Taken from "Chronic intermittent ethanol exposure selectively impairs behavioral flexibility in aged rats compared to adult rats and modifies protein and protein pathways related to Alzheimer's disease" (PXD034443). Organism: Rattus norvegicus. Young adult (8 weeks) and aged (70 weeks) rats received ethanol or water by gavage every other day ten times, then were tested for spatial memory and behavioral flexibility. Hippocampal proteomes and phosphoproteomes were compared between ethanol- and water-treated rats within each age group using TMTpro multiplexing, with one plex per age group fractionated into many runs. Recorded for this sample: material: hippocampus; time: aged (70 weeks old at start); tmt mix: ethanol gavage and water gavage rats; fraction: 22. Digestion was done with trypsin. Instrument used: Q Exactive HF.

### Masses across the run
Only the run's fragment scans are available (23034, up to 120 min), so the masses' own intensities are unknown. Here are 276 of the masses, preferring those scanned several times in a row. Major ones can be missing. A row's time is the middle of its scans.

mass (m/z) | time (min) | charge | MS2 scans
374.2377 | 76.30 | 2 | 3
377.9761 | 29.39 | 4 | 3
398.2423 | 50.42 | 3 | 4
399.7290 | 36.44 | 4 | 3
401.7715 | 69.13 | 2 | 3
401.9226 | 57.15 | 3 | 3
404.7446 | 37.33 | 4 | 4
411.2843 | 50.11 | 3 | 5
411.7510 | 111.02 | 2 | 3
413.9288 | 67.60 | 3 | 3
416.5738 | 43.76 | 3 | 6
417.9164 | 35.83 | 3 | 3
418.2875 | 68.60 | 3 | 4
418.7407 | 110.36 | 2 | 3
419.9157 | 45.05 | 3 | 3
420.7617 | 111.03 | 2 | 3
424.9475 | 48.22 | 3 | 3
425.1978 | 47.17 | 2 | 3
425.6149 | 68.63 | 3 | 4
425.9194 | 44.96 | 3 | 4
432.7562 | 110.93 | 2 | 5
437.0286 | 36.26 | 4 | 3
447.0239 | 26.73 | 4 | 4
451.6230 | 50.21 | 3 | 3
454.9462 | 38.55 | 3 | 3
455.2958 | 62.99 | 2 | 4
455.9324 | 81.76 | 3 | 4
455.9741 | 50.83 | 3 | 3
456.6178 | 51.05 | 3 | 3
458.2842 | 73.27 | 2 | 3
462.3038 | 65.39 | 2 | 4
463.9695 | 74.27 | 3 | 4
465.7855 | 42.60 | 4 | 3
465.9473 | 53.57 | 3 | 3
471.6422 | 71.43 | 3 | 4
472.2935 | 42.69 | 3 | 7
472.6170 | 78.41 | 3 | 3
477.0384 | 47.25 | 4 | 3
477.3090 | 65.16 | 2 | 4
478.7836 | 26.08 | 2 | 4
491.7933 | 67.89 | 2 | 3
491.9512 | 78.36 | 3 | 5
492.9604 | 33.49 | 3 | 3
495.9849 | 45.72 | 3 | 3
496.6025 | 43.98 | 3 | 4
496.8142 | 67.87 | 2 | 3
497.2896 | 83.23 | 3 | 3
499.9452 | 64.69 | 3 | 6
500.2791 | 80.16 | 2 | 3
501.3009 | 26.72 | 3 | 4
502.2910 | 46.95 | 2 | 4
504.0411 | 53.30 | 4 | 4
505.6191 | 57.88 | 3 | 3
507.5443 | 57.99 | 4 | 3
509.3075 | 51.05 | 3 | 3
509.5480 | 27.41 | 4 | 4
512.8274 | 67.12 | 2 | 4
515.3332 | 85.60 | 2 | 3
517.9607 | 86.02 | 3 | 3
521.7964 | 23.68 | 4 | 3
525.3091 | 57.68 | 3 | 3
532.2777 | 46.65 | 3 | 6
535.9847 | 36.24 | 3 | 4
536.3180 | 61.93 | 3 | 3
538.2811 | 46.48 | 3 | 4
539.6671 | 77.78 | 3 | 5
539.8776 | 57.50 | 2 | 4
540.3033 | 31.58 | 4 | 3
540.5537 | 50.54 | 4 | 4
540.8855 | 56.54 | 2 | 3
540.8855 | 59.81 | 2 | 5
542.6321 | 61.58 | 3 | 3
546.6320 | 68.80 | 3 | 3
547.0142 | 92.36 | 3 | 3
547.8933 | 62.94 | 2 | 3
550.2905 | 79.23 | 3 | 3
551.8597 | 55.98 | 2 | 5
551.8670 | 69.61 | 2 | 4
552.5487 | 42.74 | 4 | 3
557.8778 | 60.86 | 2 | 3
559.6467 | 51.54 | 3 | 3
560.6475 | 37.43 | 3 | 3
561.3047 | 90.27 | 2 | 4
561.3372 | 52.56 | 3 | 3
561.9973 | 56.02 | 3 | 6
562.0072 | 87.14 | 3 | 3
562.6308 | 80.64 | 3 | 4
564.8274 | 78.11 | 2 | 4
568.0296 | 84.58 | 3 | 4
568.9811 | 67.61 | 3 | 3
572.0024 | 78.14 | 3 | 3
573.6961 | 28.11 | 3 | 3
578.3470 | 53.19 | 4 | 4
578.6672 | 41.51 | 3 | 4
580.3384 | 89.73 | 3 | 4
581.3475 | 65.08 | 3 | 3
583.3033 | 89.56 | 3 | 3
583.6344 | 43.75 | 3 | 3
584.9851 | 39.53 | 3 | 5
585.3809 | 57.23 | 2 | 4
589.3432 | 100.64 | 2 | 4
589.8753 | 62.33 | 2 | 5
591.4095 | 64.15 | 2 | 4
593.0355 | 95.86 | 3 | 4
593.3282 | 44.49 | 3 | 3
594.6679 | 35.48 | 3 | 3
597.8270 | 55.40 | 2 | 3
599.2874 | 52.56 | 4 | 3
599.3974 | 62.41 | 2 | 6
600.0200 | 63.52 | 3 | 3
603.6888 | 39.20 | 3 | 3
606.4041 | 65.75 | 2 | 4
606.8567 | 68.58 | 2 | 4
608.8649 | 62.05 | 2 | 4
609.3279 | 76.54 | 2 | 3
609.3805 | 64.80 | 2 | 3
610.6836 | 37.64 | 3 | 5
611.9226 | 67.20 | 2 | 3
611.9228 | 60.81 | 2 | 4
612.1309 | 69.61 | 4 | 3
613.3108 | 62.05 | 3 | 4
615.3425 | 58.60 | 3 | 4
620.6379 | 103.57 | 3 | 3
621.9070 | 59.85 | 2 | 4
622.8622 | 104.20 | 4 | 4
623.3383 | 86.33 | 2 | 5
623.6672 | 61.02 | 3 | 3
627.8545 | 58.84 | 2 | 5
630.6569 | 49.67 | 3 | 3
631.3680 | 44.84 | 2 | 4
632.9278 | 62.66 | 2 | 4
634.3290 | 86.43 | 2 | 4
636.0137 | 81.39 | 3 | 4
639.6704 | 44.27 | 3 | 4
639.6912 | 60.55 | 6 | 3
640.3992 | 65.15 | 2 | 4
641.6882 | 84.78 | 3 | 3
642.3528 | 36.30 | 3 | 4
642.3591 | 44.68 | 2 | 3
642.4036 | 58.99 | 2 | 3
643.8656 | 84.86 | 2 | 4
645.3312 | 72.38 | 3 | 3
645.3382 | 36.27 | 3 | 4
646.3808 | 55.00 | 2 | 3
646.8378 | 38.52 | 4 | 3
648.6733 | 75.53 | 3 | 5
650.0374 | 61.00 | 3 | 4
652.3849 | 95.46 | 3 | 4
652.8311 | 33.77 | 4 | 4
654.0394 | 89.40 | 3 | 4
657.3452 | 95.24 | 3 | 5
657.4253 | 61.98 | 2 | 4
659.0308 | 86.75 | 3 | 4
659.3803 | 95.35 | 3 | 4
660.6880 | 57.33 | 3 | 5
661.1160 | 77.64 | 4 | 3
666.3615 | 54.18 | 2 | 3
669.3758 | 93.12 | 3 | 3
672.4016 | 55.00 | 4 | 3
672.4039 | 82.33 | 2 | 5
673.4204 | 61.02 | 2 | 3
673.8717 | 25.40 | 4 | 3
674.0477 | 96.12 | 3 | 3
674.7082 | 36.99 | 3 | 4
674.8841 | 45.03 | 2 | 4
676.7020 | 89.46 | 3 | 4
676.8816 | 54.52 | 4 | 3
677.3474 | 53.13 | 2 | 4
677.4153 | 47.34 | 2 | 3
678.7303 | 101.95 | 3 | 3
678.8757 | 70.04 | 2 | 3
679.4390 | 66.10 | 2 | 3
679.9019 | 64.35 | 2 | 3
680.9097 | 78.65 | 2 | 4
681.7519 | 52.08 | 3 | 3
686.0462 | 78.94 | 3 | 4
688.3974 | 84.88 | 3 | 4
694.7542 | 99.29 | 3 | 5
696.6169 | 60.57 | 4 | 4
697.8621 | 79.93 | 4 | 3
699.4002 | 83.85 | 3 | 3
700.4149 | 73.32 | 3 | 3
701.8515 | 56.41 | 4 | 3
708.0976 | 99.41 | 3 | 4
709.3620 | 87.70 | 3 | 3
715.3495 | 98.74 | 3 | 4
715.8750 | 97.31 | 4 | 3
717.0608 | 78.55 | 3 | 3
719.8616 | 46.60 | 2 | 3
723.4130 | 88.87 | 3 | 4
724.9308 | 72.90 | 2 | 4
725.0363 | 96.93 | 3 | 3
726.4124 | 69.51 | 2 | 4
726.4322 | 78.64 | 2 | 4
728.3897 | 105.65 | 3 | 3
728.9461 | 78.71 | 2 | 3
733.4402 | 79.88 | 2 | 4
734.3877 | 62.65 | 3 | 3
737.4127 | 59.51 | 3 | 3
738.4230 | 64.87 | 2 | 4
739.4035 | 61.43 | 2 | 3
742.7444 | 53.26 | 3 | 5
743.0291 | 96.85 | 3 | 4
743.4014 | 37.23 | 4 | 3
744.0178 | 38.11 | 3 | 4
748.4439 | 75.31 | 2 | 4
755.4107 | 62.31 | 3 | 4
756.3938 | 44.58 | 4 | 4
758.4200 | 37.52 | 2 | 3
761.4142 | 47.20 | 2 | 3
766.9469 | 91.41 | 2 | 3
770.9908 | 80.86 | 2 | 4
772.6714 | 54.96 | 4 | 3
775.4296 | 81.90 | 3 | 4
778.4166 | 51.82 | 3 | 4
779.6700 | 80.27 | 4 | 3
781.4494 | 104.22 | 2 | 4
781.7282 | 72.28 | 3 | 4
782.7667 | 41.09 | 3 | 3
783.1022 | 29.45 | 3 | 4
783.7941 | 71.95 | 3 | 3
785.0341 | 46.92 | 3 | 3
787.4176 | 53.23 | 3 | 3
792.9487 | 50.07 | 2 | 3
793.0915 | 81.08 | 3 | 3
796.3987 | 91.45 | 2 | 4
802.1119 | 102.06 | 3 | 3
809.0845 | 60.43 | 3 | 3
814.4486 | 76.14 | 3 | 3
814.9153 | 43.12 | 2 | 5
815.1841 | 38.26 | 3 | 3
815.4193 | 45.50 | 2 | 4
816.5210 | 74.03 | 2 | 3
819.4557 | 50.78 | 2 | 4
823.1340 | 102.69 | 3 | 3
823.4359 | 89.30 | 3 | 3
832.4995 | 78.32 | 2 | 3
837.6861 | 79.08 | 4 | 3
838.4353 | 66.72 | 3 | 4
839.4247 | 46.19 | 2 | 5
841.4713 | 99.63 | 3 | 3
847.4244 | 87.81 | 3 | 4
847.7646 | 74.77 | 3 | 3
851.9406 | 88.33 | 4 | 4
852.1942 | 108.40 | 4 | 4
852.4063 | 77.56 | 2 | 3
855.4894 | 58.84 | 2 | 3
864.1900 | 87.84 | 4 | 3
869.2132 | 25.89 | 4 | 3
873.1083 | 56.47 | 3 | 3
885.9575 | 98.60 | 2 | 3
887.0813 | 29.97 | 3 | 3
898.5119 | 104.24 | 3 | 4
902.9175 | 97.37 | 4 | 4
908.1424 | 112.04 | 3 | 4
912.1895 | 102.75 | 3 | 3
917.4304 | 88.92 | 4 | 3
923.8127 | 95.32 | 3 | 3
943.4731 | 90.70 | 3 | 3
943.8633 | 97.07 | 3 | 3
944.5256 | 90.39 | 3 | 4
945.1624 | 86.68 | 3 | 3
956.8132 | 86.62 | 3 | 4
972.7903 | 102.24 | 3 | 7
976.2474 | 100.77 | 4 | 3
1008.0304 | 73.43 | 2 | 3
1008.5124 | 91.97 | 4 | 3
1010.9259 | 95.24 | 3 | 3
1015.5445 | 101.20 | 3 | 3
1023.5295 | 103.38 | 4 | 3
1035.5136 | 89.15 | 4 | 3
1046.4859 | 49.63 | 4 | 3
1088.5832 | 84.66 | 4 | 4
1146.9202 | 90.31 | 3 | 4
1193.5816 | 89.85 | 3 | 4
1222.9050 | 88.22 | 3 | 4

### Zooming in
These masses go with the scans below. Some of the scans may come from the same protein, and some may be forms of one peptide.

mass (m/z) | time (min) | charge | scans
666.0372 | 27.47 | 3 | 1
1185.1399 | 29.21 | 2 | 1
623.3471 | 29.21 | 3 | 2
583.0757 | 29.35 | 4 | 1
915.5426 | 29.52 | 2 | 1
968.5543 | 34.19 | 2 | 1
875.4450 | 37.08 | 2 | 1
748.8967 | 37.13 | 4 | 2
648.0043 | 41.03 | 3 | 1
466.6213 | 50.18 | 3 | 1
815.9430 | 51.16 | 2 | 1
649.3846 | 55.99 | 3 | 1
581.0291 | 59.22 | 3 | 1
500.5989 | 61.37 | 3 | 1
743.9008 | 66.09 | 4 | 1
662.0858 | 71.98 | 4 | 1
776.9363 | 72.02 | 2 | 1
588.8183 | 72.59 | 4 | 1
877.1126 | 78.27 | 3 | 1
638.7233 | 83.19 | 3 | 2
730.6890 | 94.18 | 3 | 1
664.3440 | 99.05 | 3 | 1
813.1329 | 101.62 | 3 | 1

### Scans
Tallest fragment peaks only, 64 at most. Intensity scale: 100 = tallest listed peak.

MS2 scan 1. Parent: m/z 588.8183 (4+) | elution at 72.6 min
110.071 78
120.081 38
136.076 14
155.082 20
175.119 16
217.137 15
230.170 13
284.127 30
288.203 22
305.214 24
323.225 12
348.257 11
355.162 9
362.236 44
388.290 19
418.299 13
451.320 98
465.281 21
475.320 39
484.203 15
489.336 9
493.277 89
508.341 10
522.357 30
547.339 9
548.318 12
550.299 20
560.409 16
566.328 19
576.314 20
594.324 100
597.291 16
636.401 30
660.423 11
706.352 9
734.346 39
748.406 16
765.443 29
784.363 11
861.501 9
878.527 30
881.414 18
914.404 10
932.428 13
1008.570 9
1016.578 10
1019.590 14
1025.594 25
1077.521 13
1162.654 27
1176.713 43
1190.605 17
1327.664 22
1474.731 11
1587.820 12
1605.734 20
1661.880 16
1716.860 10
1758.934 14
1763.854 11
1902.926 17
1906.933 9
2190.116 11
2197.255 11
Peaks accounted for:
451.320: y_1 +K[TMTpro]
522.357: y_2 +A
636.401: y_3 +N
765.443: y_4 +E
878.527: y_5 +L
1025.594: y_6 +F
1162.654: y_7 +H
1661.880: y_12
1758.934: y_13 +P
362.236: b_1 +[TMTpro]-G
493.277: b_2 +M
594.324: b_3 +T
748.406: b_5 +PG
1077.521: b_8 +EAE
1190.605: b_9 +I
1327.664: b_10 +H
1474.731: b_11 +F
1587.820: b_12 +L
1716.860: b_13 +E
861.501: y_5-17
1008.570: y_6-17
576.314: b_3-18
465.281: a_2
566.328: a_3
155.082: int PG
355.162: int PGEA
484.203: int PGEAE
597.291: int PGEAEI
110.071: immonium H
120.081: immonium F
305.214: tag ion
Plausible peptides:
1) [TMTpro]-GMTPGEAEIHFLENAK[TMTpro]	very strong, 99%
From: Band 4.1-like protein 1 (Epb41l1, Q9WTP0)

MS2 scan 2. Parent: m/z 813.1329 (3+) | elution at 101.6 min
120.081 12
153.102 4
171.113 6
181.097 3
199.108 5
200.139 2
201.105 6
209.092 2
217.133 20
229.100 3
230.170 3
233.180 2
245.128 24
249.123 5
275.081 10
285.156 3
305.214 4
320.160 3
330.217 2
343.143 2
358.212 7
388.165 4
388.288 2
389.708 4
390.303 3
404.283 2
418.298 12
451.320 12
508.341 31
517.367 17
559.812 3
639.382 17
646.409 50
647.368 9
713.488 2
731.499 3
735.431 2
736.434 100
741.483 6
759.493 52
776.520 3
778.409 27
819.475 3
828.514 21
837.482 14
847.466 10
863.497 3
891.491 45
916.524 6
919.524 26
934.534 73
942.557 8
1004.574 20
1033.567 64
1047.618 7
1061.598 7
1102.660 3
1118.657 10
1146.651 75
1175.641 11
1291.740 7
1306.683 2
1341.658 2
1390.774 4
Peaks accounted for:
451.320: y_1 +K[TMTpro]
508.341: y_2 +G
639.382: y_3 +M
736.434: y_4 +P
837.482: y_5 +T
934.534: y_6 +P
1047.618: y_7 +L
1291.740: y_9 +PF
418.298: b_1 +[TMTpro]-L
517.367: b_2 +V
646.409: b_3 +E
759.493: b_4 +L
919.524: b_5 +C[Carbamidomethyl]
1033.567: b_6 +N
1146.651: b_7 +L
1390.774: b_9 +PF
819.475: y_5-18
916.524: y_6-18
741.483: b_4-18
390.303: a_1
731.499: a_4
1118.657: a_7
171.113: int PT-28
181.097: int PT-18
199.108: int PT
201.105: int PM-28
217.133: int PF-28
229.100: int PM
245.128: int PF
275.081: int C[Carbamidomethyl]N
358.212: int LPF
388.165: int LC[Carbamidomethyl]N
120.081: immonium F
305.214: tag ion
Plausible peptides:
1) [TMTpro]-LVELC[Carbamidomethyl]NLPFLPTPMGK[TMTpro]	very strong, 99%
From: 2-hydroxyacyl-CoA lyase 1 (Hacl1, Q8CHM7)

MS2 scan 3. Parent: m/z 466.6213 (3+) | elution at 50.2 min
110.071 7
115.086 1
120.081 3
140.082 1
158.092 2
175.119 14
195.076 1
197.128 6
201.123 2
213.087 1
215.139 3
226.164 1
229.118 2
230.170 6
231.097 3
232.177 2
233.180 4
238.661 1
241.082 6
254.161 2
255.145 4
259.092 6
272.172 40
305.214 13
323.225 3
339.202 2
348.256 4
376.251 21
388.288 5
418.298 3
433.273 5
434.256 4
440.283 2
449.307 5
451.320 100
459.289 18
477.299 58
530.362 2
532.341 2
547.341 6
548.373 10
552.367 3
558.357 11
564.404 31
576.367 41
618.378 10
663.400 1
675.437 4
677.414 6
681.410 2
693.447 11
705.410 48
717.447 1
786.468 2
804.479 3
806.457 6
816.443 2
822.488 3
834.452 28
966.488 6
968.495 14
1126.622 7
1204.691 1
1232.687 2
Peaks accounted for:
451.320: y_1 +K[TMTpro]
226.164: y_1^2+
564.404: y_2 +L
693.447: y_3 +E
822.488: y_4 +E
376.251: b_1 +[TMTpro]-A
477.299: b_2 +T
576.367: b_3 +V
705.410: b_4 +E
834.452: b_5 +E
675.437: y_3-18
804.479: y_4-18
459.289: b_2-18
558.357: b_3-18
816.443: b_5-18
348.256: a_1
449.307: a_2
548.373: a_3
677.414: a_4
806.457: a_5
201.123: int TV
229.118: int VE
231.097: int EE-28
241.082: int EE-18
259.092: int EE
305.214: tag ion
Plausible peptides:
1) [TMTpro]-ATVEELK[TMTpro]	very strong, 99%
From: Luc7-like protein (Luc7l3, D3ZFB2)

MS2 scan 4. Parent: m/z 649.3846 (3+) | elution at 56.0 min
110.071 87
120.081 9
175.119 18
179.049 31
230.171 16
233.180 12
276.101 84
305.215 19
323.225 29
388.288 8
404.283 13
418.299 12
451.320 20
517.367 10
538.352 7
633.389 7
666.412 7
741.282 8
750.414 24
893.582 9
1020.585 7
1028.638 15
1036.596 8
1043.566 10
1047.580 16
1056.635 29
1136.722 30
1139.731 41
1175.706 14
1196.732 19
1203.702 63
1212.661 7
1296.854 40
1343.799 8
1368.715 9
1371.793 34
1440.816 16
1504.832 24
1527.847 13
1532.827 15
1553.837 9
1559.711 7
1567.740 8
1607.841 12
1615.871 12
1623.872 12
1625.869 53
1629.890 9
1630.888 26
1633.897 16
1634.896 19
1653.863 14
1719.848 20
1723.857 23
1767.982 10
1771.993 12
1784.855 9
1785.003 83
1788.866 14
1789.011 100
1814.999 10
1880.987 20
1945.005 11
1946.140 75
Peaks accounted for:
175.119: y_1 +R
750.414: y_6
418.299: b_1 +[TMTpro]-L
633.389: b_3 +SQ
1196.732: b_5 +MK[TMTpro]
1946.140: parent
305.215: tag ion
Plausible peptides:
1) [TMTpro]-LSQMK[TMTpro]PTYLTR	strong, 90%
From: Kelch-like protein 11 (Klhl11, D3ZPJ1)

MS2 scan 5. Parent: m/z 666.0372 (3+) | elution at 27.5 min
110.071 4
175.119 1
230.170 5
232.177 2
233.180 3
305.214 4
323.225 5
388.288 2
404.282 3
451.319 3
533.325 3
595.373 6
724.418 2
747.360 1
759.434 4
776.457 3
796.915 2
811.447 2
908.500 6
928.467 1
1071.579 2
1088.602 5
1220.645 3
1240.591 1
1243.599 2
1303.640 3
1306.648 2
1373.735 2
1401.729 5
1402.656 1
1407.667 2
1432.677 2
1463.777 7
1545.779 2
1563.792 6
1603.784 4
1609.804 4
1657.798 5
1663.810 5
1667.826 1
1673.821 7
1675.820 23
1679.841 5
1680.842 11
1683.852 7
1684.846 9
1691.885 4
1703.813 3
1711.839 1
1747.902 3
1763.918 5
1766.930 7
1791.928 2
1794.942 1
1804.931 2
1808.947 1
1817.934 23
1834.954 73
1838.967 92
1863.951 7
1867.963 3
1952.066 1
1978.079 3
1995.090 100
Peaks accounted for:
451.319: y_1 +K[TMTpro]
595.373: y_3 +GS
724.418: y_4 +E
811.447: y_5 +S
908.500: y_6 +P
1220.645: y_9 +PTN
1463.777: y_11 +SR
796.915: y_12^2+ +E
404.282: b_1 +[TMTpro]-V
533.325: b_2 +E
776.457: b_4 +SR
1088.602: b_7 +PTN
1401.729: b_10 +PSE
1545.779: b_12 +GS
759.434: b_4-17
1071.579: b_7-17
1373.735: a_10
305.214: tag ion
Plausible peptides:
1) [TMTpro]-VESRPTNPSEGSK[TMTpro]	strong, 90%
From: Trafficking protein particle complex subunit 9 (Trappc9, E9PU02)

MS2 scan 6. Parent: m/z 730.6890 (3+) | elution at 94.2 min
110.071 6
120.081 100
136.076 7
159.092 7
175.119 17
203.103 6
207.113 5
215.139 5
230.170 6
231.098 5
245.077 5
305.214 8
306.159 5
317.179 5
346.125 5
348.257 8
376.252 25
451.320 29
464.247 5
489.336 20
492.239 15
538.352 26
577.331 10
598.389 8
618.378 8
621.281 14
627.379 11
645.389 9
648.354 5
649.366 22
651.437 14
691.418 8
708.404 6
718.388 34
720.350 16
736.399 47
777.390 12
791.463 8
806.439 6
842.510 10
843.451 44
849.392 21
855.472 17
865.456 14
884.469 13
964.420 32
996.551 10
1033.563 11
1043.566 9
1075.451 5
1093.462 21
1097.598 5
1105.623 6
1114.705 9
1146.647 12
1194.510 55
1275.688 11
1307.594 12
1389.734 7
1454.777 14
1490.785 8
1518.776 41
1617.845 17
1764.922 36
Peaks accounted for:
175.119: y_1 +R
306.159: y_2 +M
492.239: y_3 +W
621.281: y_4 +E
720.350: y_5 +V
849.392: y_6 +E
964.420: y_7 +D
1093.462: y_8 +E
1194.510: y_9 +T
1307.594: y_10 +I
376.252: b_1 +[TMTpro]-A
489.336: b_2 +L
649.366: b_3 +C[Carbamidomethyl]
736.399: b_4 +S
996.551: b_6 +FI
1097.598: b_7 +T
1075.451: y_8-18
718.388: b_4-18
865.456: b_5-18
348.257: a_1
708.404: a_4
203.103: int TE-28
215.139: int IT
231.098: int TE
245.077: int ED
346.125: int TED
120.081: immonium F
159.092: immonium W
305.214: tag ion
Plausible peptides:
1) [TMTpro]-ALC[Carbamidomethyl]SFITEDEVEWMR	very strong, 99%
From: Small ribosomal subunit protein uS9m (Mrps9, A6INQ7)

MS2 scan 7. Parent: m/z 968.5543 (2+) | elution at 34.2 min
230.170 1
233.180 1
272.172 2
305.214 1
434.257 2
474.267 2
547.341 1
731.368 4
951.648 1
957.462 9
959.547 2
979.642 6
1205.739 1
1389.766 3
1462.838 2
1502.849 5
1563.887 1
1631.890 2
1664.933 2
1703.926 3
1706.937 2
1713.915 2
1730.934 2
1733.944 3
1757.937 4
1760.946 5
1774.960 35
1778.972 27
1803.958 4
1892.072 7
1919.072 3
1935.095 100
Peaks accounted for:
272.172: y_2 +PR
474.267: y_4 +TT
731.368: y_6 +QE
957.462: y_8 +PE
1389.766: y_9 +K[TMTpro]
1502.849: y_10 +L
434.257: b_1 +[TMTpro]-E
547.341: b_2 +L
979.642: b_3 +K[TMTpro]
1205.739: b_5 +PE
1462.838: b_7 +QE
1563.887: b_8 +T
1664.933: b_9 +T
951.648: a_3
959.547: parent-18^2+
305.214: tag ion
Plausible peptides:
1) [TMTpro]-ELK[TMTpro]PEQETTPR	very strong, 99%
From: Band 4.1-like protein 1 (Epb41l1, Q9WTP0)

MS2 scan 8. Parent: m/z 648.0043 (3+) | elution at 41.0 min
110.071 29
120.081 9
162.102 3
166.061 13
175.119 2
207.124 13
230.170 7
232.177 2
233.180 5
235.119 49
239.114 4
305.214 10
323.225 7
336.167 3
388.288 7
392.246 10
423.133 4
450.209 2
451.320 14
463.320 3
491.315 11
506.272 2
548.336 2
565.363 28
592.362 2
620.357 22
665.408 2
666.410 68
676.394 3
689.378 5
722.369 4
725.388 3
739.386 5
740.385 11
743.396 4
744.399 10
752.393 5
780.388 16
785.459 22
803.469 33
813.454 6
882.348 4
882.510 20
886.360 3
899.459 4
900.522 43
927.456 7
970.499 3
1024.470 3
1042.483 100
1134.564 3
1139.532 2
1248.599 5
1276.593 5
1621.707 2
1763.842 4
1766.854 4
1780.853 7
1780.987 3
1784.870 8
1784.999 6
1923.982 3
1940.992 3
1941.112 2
Peaks accounted for:
451.320: y_1 +K[TMTpro]
565.363: y_2 +N
666.410: y_3 +T
803.469: y_4 +H
900.522: y_5 +P
392.246: b_1 +[TMTpro]-S
491.315: b_2 +V
620.357: b_3 +E
780.388: b_4 +C[Carbamidomethyl]
927.456: b_5 +F
1042.483: b_6 +D
1139.532: b_7 +P
1276.593: b_8 +H
548.336: y_2-17
785.459: y_4-18
882.510: y_5-18
1024.470: b_6-18
463.320: a_2
592.362: a_3
752.393: a_4
899.459: a_5
1248.599: a_8
207.124: int PH-28
235.119: int PH
239.114: int HT
336.167: int PHT
423.133: int C[Carbamidomethyl]FD
450.209: int PHTN
110.071: immonium H
120.081: immonium F
305.214: tag ion
Plausible peptides:
1) [TMTpro]-SVEC[Carbamidomethyl]FDPHTNK[TMTpro]	very strong, 99%
From: Kelch-like family member 5 (Klhl5, Q1EG90)

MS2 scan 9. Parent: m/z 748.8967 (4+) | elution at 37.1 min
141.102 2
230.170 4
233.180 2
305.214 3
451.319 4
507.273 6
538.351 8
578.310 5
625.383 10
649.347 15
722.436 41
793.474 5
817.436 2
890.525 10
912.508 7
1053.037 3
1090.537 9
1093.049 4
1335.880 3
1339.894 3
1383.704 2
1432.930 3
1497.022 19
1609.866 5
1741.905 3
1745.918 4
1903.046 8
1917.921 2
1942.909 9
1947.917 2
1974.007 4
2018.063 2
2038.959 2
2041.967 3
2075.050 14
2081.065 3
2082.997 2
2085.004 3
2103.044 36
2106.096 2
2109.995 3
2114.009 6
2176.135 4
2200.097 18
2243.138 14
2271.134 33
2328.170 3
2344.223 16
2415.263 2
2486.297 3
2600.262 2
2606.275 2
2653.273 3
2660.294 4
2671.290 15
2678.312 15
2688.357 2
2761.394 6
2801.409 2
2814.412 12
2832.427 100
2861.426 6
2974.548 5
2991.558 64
Peaks accounted for:
451.319: y_1 +K[TMTpro]
538.351: y_2 +S
625.383: y_3 +S
722.436: y_4 +P
793.474: y_5 +A
890.525: y_6 +P
1383.704: y_11
1903.046: y_13 +SK[TMTpro]
2018.063: y_14 +D
2176.135: y_16 +AS
2344.223: y_18 +PA
2415.263: y_19 +A
2486.297: y_20 +A
507.273: b_2 +[TMTpro]-SD
578.310: b_3 +A
649.347: b_4 +A
817.436: b_6 +PA
1090.537: b_9 +ASD
1609.866: b_11 +SK[TMTpro]
2103.044: b_16
2200.097: b_17 +P
2271.134: b_18 +A
2075.050: a_16
2243.138: a_18
305.214: tag ion
Plausible peptides:
1) [TMTpro]-SDAAPAASDSK[TMTpro]PSSAEPAPSSK[TMTpro] + a sodium ion in place of a proton (+21.982 Da) (site open)	strong, 90%
From: a variant or close relative of Brain acid soluble protein 1 (Basp1, Q05175)

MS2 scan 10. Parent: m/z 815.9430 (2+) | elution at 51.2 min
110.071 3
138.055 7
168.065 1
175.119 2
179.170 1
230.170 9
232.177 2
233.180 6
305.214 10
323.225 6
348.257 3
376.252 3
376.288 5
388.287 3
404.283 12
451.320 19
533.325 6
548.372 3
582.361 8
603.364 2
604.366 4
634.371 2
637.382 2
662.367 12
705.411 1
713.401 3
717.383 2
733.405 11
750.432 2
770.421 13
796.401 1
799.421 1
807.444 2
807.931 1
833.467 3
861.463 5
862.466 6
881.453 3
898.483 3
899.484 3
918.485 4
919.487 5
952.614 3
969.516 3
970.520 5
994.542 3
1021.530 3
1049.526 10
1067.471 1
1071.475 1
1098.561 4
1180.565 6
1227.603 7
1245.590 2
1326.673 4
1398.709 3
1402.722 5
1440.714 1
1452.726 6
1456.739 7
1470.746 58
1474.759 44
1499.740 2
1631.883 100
Peaks accounted for:
451.320: y_1 +K[TMTpro]
582.361: y_2 +M
713.401: y_3 +M
770.421: y_4 +G
898.483: y_5 +Q
969.516: y_6 +A
1098.561: y_7 +E
1227.603: y_8 +E
404.283: b_1 +[TMTpro]-V
533.325: b_2 +E
662.367: b_3 +E
733.405: b_4 +A
861.463: b_5 +Q
918.485: b_6 +G
1049.526: b_7 +M
1180.565: b_8 +M
881.453: y_5-17
376.288: a_1
634.371: a_3
705.411: a_4
833.467: a_5
1021.530: a_7
305.214: tag ion
919.487: b_6 isotope
Plausible peptides:
1) [TMTpro]-VEEAQGMMK[TMTpro]	very strong, 99%
From: Luc7-like protein (Luc7l3, D3ZFB2)

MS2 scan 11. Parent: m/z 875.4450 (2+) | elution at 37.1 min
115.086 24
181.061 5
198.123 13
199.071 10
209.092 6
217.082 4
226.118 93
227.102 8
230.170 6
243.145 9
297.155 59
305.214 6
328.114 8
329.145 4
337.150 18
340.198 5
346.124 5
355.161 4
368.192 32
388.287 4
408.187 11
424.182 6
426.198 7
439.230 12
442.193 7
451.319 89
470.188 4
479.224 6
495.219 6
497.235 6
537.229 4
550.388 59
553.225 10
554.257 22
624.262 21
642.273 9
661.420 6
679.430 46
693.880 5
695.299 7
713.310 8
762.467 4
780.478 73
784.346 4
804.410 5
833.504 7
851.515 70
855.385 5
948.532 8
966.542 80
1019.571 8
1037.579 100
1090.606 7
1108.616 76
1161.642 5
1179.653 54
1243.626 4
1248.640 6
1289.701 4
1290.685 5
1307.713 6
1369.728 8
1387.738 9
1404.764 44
Peaks accounted for:
451.319: y_1 +K[TMTpro]
550.388: y_2 +V
679.430: y_3 +E
780.478: y_4 +T
851.515: y_5 +A
966.542: y_6 +D
1037.579: y_7 +A
1108.616: y_8 +A
1179.653: y_9 +A
1307.713: y_10 +Q
1404.764: y_11 +P
217.082: b_2 +ES
346.124: b_3 +E
642.273: b_6 +PQA
713.310: b_7 +A
784.346: b_8 +A
661.420: y_3-18
762.467: y_4-18
833.504: y_5-18
948.532: y_6-18
1019.571: y_7-18
1090.606: y_8-18
1161.642: y_9-18
1289.701: y_10-18
1290.685: y_10-17
1387.738: y_11-17
693.880: y_11-18^2+
199.071: b_2-18
328.114: b_3-18
553.225: b_5-18
624.262: b_6-18
695.299: b_7-18
198.123: int PQ-28
209.092: int EP-18
226.118: int PQ
227.102: int EP
297.155: int PQA
329.145: int AAAD
337.150: int EPQ-18
355.161: int EPQ
368.192: int PQAA
426.198: int EPQA
439.230: int PQAAA
442.193: int SEPQ
554.257: int PQAAAD
305.214: tag ion
Plausible peptides:
1) ESEPQAAADATEVK[TMTpro]	very strong, 99%
From: Brain acid soluble protein 1 (Basp1, Q05175)

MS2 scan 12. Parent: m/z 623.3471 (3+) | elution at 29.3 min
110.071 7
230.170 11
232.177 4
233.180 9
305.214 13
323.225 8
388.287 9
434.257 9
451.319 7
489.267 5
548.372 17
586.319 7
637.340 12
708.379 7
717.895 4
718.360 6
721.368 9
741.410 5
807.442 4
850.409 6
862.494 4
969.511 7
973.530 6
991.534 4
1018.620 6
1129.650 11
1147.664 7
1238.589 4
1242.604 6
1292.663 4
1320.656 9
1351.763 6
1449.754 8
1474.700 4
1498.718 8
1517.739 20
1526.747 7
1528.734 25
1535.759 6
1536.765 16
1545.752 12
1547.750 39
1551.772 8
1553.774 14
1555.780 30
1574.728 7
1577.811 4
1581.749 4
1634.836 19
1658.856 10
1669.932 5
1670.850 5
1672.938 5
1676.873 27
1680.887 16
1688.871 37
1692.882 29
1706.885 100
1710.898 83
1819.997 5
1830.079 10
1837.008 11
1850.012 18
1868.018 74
Peaks accounted for:
451.319: y_1 +K[TMTpro]
548.372: y_2 +P
1147.664: y_4 +E[Cation:Ca]K[TMTpro]
717.895: y_7^2+ +SAE
434.257: b_1 +[TMTpro]-E
721.368: b_4 +SAE
1320.656: b_6 +E[Cation:Ca]K[TMTpro]
1129.650: y_4-18
1292.663: a_6
1868.018: parent
305.214: tag ion
Plausible peptides:
1) [TMTpro]-ESAEEK[TMTpro]PK[TMTpro] plus a calcium ion in place of two protons (+37.947 Da), site not determined	weak, 40%
From: Brain acid soluble protein 1 (Basp1, Q05175), if the peptide is right

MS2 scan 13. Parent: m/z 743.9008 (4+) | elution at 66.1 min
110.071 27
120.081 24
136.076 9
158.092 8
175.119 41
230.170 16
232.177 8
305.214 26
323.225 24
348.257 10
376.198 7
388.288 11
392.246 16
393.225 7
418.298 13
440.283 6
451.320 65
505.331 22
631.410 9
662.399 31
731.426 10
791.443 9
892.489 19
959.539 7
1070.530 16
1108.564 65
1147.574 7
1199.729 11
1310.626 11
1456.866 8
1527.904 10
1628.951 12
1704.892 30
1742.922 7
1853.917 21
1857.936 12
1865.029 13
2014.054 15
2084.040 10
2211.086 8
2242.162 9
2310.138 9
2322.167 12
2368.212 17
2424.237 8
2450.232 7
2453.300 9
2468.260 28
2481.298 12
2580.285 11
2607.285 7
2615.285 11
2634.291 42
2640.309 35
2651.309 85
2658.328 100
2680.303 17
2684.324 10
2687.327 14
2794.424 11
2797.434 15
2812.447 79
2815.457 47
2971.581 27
Peaks accounted for:
175.119: y_1 +R
393.225: y_3 +FA
662.399: y_6 +GLV
791.443: y_7 +E
892.489: y_8 +T
1108.564: y_10 +SE
1310.626: y_12 +SD
1742.922: y_13 +K[TMTpro]
1857.936: y_14 +D
2014.054: y_15 +R
2242.162: y_17 +LD
2468.260: y_19 +PE
392.246: b_1 +[TMTpro]-S
505.331: b_2 +L
731.426: b_4 +PE
959.539: b_6 +LD
1865.029: b_11
2368.212: b_16
2481.298: b_17 +L
158.092: y_1-17
376.198: y_3-17
2450.232: y_19-18
2453.300: a_17
120.081: immonium F
305.214: tag ion
Plausible peptides:
1) [TMTpro]-SLPELDRDK[TMTpro]SDSETEGLVFAR	very strong, 99%
From: Band 4.1-like protein 1 (Epb41l1, Q9WTP0)

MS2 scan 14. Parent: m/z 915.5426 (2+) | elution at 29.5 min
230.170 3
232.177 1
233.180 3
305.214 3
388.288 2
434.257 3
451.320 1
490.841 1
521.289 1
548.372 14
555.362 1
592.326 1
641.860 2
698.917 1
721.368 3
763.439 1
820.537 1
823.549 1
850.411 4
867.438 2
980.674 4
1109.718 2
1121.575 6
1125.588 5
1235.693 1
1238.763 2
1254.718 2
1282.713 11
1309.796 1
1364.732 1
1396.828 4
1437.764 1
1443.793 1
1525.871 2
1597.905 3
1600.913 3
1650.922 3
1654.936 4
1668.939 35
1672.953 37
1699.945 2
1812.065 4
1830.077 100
Peaks accounted for:
451.320: y_1 +K[TMTpro]
548.372: y_2 +P
980.674: y_3 +K[TMTpro]
1109.718: y_4 +E
555.362: y_4^2+
1238.763: y_5 +E
1309.796: y_6 +A
1396.828: y_7 +S
698.917: y_7^2+
434.257: b_1 +[TMTpro]-E
521.289: b_2 +S
592.326: b_3 +A
721.368: b_4 +E
850.411: b_5 +E
1282.713: b_6 +K[TMTpro]
641.860: b_6^2+
1254.718: a_6
1830.077: parent
305.214: tag ion
Plausible peptides:
1) [TMTpro]-ESAEEK[TMTpro]PK[TMTpro]	very strong, 99%
From: Brain acid soluble protein 1 (Basp1, Q05175)

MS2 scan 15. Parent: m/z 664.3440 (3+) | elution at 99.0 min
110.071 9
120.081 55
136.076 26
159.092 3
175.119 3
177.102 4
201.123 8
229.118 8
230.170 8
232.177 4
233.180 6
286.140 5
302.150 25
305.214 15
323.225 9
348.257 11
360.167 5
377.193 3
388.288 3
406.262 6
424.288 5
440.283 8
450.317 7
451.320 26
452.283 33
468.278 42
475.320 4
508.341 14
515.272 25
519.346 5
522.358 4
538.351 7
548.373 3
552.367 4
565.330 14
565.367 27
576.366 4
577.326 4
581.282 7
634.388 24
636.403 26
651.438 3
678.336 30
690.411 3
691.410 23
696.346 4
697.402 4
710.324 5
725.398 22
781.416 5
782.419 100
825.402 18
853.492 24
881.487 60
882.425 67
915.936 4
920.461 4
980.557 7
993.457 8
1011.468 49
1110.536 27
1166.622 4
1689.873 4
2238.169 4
Peaks accounted for:
302.150: y_2 +PW
515.272: y_4 +GR
678.336: y_5 +Y
825.402: y_6 +F
882.425: y_7 +G
1011.468: y_8 +E
1110.536: y_9 +V
452.283: b_1 +[TMTpro]-F
565.367: b_2 +L
725.398: b_3 +C[Carbamidomethyl]
782.419: b_4 +G
881.487: b_5 +V
980.557: b_6 +V
1166.622: b_8 +EG
1689.873: b_12
993.457: y_8-18
424.288: a_1
697.402: a_3
853.492: a_5
201.123: int VE-28
229.118: int VE
286.140: int VEG
377.193: int YGR
120.081: immonium F
136.076: immonium Y
159.092: immonium W
305.214: tag ion
Plausible peptides:
1) [TMTpro]-FLC[Carbamidomethyl]GVVEGFYGRPW	very strong, 99%
From: Protein O-GlcNAcase (Oga, Q8VIJ5)

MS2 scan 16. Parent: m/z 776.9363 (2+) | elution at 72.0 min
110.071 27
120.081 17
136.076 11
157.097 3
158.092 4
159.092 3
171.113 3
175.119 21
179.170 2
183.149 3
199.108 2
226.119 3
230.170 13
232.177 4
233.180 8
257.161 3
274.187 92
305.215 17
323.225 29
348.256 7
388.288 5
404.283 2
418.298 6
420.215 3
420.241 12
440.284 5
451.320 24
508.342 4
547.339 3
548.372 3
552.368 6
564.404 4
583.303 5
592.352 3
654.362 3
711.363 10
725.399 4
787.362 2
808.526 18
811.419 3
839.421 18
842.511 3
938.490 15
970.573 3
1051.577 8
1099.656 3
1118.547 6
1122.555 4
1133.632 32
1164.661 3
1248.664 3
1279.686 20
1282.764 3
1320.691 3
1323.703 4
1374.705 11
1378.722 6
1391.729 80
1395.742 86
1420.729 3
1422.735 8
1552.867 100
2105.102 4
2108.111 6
Peaks accounted for:
175.119: y_1 +R
274.187: y_2 +V
842.511: y_7
970.573: y_8 +Q
1133.632: y_9 +Y
420.241: b_1 +[TMTpro]-D
583.303: b_2 +Y
711.363: b_3 +Q
839.421: b_4 +Q
938.490: b_5 +V
1051.577: b_6 +L
1164.661: b_7 +L
1279.686: b_8 +D
158.092: y_1-17
257.161: y_2-17
1552.867: parent
136.076: immonium Y
305.215: tag ion
Plausible peptides:
1) [TMTpro]-DYQQVLLDVR	very strong, 99%
From: TBC1 domain family member 20 (Tbc1d20, F7EVY6)

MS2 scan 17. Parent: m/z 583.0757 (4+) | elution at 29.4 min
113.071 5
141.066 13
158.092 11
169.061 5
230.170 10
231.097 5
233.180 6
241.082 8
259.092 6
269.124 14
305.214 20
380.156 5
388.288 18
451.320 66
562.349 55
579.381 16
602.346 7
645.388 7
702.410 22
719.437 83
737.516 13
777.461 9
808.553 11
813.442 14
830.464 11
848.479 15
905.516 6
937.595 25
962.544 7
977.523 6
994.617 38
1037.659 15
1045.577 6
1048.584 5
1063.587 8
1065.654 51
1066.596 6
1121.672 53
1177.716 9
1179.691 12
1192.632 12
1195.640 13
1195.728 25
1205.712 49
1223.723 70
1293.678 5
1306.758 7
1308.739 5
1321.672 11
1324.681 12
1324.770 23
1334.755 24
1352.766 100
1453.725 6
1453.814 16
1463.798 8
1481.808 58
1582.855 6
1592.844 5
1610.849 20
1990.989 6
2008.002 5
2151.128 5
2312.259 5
Peaks accounted for:
451.320: y_1 +K[TMTpro]
579.381: y_2 +Q
719.437: y_4 +GT[Dehydrated]
848.479: y_5 +E
977.523: y_6 +E
737.516: b_1 +[TMTpro]-K[TMTpro]
808.553: b_2 +A
937.595: b_3 +E
994.617: b_4 +G
1065.654: b_5 +A
1223.723: b_7 +GT
1352.766: b_8 +E
1481.808: b_9 +E
1610.849: b_10 +E
562.349: y_2-17
645.388: y_3-17
702.410: y_4-17
830.464: y_5-18
1205.712: b_7-18
1334.755: b_8-18
1463.798: b_9-18
1592.844: b_10-18
1037.659: a_5
1195.728: a_7
1324.770: a_8
1453.814: a_9
1582.855: a_10
113.071: int GT[Dehydrated]-28
141.066: int GT[Dehydrated]
231.097: int TE
241.082: int EE-18
259.092: int EE
269.124: int GT[Dehydrated]Q
305.214: tag ion
Plausible peptides:
1) [TMTpro]-K[TMTpro]AEGAGTEEEGT[Dehydrated]QK[TMTpro]	strong, 90%
From: Brain acid soluble protein 1 (Basp1, Q05175)

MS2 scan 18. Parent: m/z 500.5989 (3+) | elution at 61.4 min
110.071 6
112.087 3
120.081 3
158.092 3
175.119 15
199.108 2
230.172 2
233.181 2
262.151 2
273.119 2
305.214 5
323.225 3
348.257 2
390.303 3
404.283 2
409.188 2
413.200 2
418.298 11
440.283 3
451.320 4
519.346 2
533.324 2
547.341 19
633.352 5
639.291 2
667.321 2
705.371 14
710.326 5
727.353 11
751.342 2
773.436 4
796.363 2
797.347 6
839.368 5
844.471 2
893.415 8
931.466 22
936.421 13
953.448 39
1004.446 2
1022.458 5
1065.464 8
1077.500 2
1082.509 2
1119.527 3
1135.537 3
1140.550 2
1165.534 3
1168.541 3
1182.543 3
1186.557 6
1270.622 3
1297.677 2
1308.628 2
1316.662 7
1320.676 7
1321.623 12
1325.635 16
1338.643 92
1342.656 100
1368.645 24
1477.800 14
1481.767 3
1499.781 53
Peaks accounted for: no ion series assigned
Plausible peptides: not identified

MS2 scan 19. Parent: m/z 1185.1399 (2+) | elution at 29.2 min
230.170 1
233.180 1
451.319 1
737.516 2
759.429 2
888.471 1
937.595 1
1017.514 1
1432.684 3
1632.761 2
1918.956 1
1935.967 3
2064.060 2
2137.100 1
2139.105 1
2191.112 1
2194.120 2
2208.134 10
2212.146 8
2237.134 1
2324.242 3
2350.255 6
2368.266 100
Peaks accounted for:
451.319: y_1 +K[TMTpro]
888.471: y_5
1017.514: y_6 +E
1432.684: y_11
1632.761: y_13 +AE
737.516: b_1 +[TMTpro]-K[TMTpro]
937.595: b_3 +AE
1918.956: b_13
Plausible peptides:
1) [TMTpro]-K[TMTpro]AEGAGTEEEGTQK[TMTpro] and a sodium ion in place of a proton (+21.982 Da), position not fixed by the fragments	weak, 40%
From: Brain acid soluble protein 1 (Basp1, Q05175), if the peptide is right

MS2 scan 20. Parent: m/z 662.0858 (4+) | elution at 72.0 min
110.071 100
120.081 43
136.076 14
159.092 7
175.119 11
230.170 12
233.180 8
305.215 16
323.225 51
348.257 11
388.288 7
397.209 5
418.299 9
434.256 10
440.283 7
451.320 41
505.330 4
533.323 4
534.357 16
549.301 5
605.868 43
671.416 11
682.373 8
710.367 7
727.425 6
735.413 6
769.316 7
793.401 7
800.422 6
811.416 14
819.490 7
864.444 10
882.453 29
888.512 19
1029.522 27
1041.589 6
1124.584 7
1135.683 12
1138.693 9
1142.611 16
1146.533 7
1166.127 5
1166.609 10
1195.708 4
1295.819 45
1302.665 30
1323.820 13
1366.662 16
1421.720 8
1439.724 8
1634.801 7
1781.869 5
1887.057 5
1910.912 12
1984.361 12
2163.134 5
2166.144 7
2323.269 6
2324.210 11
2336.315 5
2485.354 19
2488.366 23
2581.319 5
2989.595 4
Peaks accounted for:
451.320: y_1 +K[TMTpro]
735.413: y_3 +HM[Oxidation]
1366.662: y_8
434.256: b_1 +[TMTpro]-E
710.367: b_3 +EF
811.416: b_4 +T
882.453: b_5 +A
1029.522: b_6 +F
1142.611: b_7 +L
1634.801: b_11
1781.869: b_12 +F
1910.912: b_13 +E
534.357: y_2-64
671.416: y_3-64
1302.665: y_8-64
1439.724: y_9-64
793.401: b_4-18
1124.584: b_7-18
682.373: a_3
769.316: int PEEFEH
110.071: immonium H
120.081: immonium F
305.215: tag ion
Plausible peptides:
1) [TMTpro]-EEFTAFLHPEEFEHM[Oxidation]K[TMTpro]	very strong, 99%
From: Reticulocalbin-1 (Rcn1, D3ZUB0)

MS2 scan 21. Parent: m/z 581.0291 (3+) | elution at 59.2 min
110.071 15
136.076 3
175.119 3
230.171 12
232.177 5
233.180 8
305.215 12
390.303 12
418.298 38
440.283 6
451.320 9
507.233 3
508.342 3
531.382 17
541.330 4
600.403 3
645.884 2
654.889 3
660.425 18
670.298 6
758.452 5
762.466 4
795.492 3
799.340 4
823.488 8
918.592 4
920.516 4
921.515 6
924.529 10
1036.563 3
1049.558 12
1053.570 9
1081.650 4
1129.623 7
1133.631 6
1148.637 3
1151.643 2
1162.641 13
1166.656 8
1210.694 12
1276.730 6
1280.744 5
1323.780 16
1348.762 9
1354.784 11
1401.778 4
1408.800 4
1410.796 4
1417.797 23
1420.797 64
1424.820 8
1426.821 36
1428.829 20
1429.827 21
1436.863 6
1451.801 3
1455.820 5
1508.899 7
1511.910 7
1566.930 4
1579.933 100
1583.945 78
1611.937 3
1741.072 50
Peaks accounted for:
451.320: y_1 +K[TMTpro]
508.342: y_2 +G
1081.650: y_7
541.330: y_7^2+
1210.694: y_8 +E
1323.780: y_9 +L
418.298: b_1 +[TMTpro]-I
531.382: b_2 +L
660.425: b_3 +E
390.303: a_1
1741.072: parent
136.076: immonium Y
305.215: tag ion
Plausible peptides:
1) [TMTpro]-ILETLYT[Dehydrated]LGK[TMTpro]	very weak, 30%
2) [TMTpro]-ILET[Dehydrated]LYTLGK[TMTpro]	very weak, 25%
These differ only in where the modification sits.
From: FHF complex subunit HOOK interacting protein 2A (Fhip2a, D4A3I5), if the peptide is right

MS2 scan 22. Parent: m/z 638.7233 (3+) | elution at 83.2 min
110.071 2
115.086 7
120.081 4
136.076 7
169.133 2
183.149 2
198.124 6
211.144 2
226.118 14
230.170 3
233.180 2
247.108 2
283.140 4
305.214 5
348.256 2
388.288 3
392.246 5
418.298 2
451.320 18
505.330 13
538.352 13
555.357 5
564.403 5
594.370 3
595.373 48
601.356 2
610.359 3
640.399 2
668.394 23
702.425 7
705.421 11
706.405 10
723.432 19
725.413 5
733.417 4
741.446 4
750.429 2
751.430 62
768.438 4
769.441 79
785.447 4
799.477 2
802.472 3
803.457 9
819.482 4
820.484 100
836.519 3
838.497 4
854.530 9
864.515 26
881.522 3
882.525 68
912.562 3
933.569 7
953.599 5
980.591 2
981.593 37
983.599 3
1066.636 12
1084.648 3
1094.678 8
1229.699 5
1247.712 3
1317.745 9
Peaks accounted for:
451.320: y_1 +K[TMTpro]
538.352: y_2 +S
595.373: y_3 +G
723.432: y_4 +Q
820.484: y_5 +P
933.569: y_6 +L
705.421: y_10^2+
392.246: b_1 +[TMTpro]-S
505.330: b_2 +L
668.394: b_3 +Y
769.441: b_4 +T
882.525: b_5 +L
981.593: b_6 +V
1094.678: b_7 +L
706.405: y_4-17
802.472: y_5-18
803.457: y_5-17
751.430: b_4-18
864.515: b_5-18
640.399: a_3
741.446: a_4
854.530: a_5
953.599: a_6
183.149: int LP-28
198.124: int PQ-28
211.144: int LP
226.118: int PQ
283.140: int PQG
136.076: immonium Y
305.214: tag ion
Plausible peptides:
1) [TMTpro]-SLYTLVLPQGSK[TMTpro]	very strong, 99%
From: FAST kinase domain-containing protein 4 (Tbrg4, Q5M9G9)

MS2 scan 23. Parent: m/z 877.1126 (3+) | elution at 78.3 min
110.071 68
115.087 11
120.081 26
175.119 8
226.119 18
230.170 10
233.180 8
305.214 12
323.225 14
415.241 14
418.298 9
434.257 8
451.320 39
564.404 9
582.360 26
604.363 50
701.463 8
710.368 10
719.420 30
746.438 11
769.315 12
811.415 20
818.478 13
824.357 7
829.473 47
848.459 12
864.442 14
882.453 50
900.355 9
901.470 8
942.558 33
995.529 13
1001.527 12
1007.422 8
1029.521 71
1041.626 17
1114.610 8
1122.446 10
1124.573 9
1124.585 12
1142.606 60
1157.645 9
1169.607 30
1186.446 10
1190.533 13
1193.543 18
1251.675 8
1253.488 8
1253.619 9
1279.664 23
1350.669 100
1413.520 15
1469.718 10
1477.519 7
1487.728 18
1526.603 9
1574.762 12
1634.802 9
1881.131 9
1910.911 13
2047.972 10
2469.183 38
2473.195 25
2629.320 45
Compared with scan 20, the neutral mass is about 16.00 Da lighter. Recurring here: that scan's b_3, b_4, b_5, b_6, b_7, b_11, b_13 and y_1. Shifted by that mass: scan 20's y_3 to 719.420, y_8 to 1350.669.
Peaks accounted for:
451.320: y_1 +K[TMTpro]
582.360: y_2 +M
719.420: y_3 +H
848.459: y_4 +E
995.529: y_5 +F
1124.573: y_6 +E
1253.619: y_7 +E
1350.669: y_8 +P
1487.728: y_9 +H
434.257: b_1 +[TMTpro]-E
710.368: b_3 +EF
811.415: b_4 +T
882.453: b_5 +A
1029.521: b_6 +F
1142.606: b_7 +L
1279.664: b_8 +H
1634.802: b_11 +PEE
1910.911: b_13 +FE
2047.972: b_14 +H
1469.718: y_9-18
864.442: b_5-18
1124.585: b_7-18
1001.527: a_6
1114.610: a_7
1251.675: a_8
2629.320: parent
769.315: int PEEFEH
110.071: immonium H
120.081: immonium F
305.214: tag ion
Plausible peptides:
1) [TMTpro]-EEFTAFLHPEEFEHMK[TMTpro]	very strong, 99%
From: Reticulocalbin-1 (Rcn1, D3ZUB0)
Likely also present: [TMTpro]-IGEPQLVIC[Carbamidomethyl]MDC[Carbamidomethyl]SADTM[Oxidation]TNR, charge 3, m/z 877.74; its peaks: y_1 175.119, b_3 604.363, y_7 824.357, b_5 829.473, b_6 942.558, b_7 1041.626, y_10 1186.446, y_12 1477.519

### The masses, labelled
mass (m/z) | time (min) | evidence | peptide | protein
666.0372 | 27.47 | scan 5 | [TMTpro]-VESRPTNPSEGSK[TMTpro] | Trappc9
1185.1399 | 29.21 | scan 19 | [TMTpro]-K[TMTpro]AEGAGTEEEGTQK[TMTpro] with a sodium ion in place of a proton (+21.982 Da); the site is not settled (only a guess) | Basp1, if the peptide is right
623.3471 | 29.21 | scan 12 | [TMTpro]-ESAEEK[TMTpro]PK[TMTpro] and a calcium ion in place of two protons (+37.947 Da), position not fixed by the fragments (only a guess) | Basp1, if the peptide is right
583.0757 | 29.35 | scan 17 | [TMTpro]-K[TMTpro]AEGAGTEEEGT[Dehydrated]QK[TMTpro] | Basp1
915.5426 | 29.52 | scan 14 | [TMTpro]-ESAEEK[TMTpro]PK[TMTpro] | Basp1
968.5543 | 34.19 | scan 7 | [TMTpro]-ELK[TMTpro]PEQETTPR | Epb41l1
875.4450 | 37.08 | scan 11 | ESEPQAAADATEVK[TMTpro] | Basp1
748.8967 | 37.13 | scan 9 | [TMTpro]-SDAAPAASDSK[TMTpro]PSSAEPAPSSK[TMTpro] with a sodium ion in place of a proton (+21.982 Da); the site is not settled | a variant or close relative of Basp1
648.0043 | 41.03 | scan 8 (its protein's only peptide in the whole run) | [TMTpro]-SVEC[Carbamidomethyl]FDPHTNK[TMTpro] | Klhl5 (rests on one peptide)
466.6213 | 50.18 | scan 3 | [TMTpro]-ATVEELK[TMTpro] | Luc7l3
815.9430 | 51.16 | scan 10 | [TMTpro]-VEEAQGMMK[TMTpro] | Luc7l3
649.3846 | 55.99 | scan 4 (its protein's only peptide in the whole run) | [TMTpro]-LSQMK[TMTpro]PTYLTR | Klhl11 (rests on one peptide)
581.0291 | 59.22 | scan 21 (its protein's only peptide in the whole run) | [TMTpro]-ILETLYT[Dehydrated]LGK[TMTpro] (only a guess) | Fhip2a, if the peptide is right (rests on one peptide)
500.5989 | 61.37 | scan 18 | unassigned | -
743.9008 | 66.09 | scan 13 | [TMTpro]-SLPELDRDK[TMTpro]SDSETEGLVFAR | Epb41l1
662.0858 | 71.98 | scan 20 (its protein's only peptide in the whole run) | [TMTpro]-EEFTAFLHPEEFEHM[Oxidation]K[TMTpro] | Rcn1 (rests on one peptide)
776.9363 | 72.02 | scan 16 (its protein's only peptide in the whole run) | [TMTpro]-DYQQVLLDVR | Tbc1d20 (rests on one peptide)
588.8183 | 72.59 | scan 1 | [TMTpro]-GMTPGEAEIHFLENAK[TMTpro] | Epb41l1
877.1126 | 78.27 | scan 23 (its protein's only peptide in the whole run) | [TMTpro]-EEFTAFLHPEEFEHMK[TMTpro] | Rcn1 (rests on one peptide)
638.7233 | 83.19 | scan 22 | [TMTpro]-SLYTLVLPQGSK[TMTpro] | Tbrg4
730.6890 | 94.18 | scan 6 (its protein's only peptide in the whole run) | [TMTpro]-ALC[Carbamidomethyl]SFITEDEVEWMR | Mrps9 (rests on one peptide)
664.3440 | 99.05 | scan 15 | [TMTpro]-FLC[Carbamidomethyl]GVVEGFYGRPW | Oga
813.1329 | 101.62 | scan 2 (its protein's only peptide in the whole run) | [TMTpro]-LVELC[Carbamidomethyl]NLPFLPTPMGK[TMTpro] | Hacl1 (rests on one peptide)

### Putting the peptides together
- Scans 1, 7 and 13: 3 peptides of Band 4.1-like protein 1 (Epb41l1, Q9WTP0). These scans cover residues 263-278, 481-491 and 639-659 of its 879 residues.
- Scans 3 and 10: 2 peptides of Luc7-like protein (Luc7l3, D3ZFB2). These scans cover residues 152-160 and 225-231 of its 491 residues.
- Scans 9, 11, 14 and 17: 4 peptides of Brain acid soluble protein 1 (Basp1, Q05175) or of its close relatives. Scans 12 and 19 may belong here too.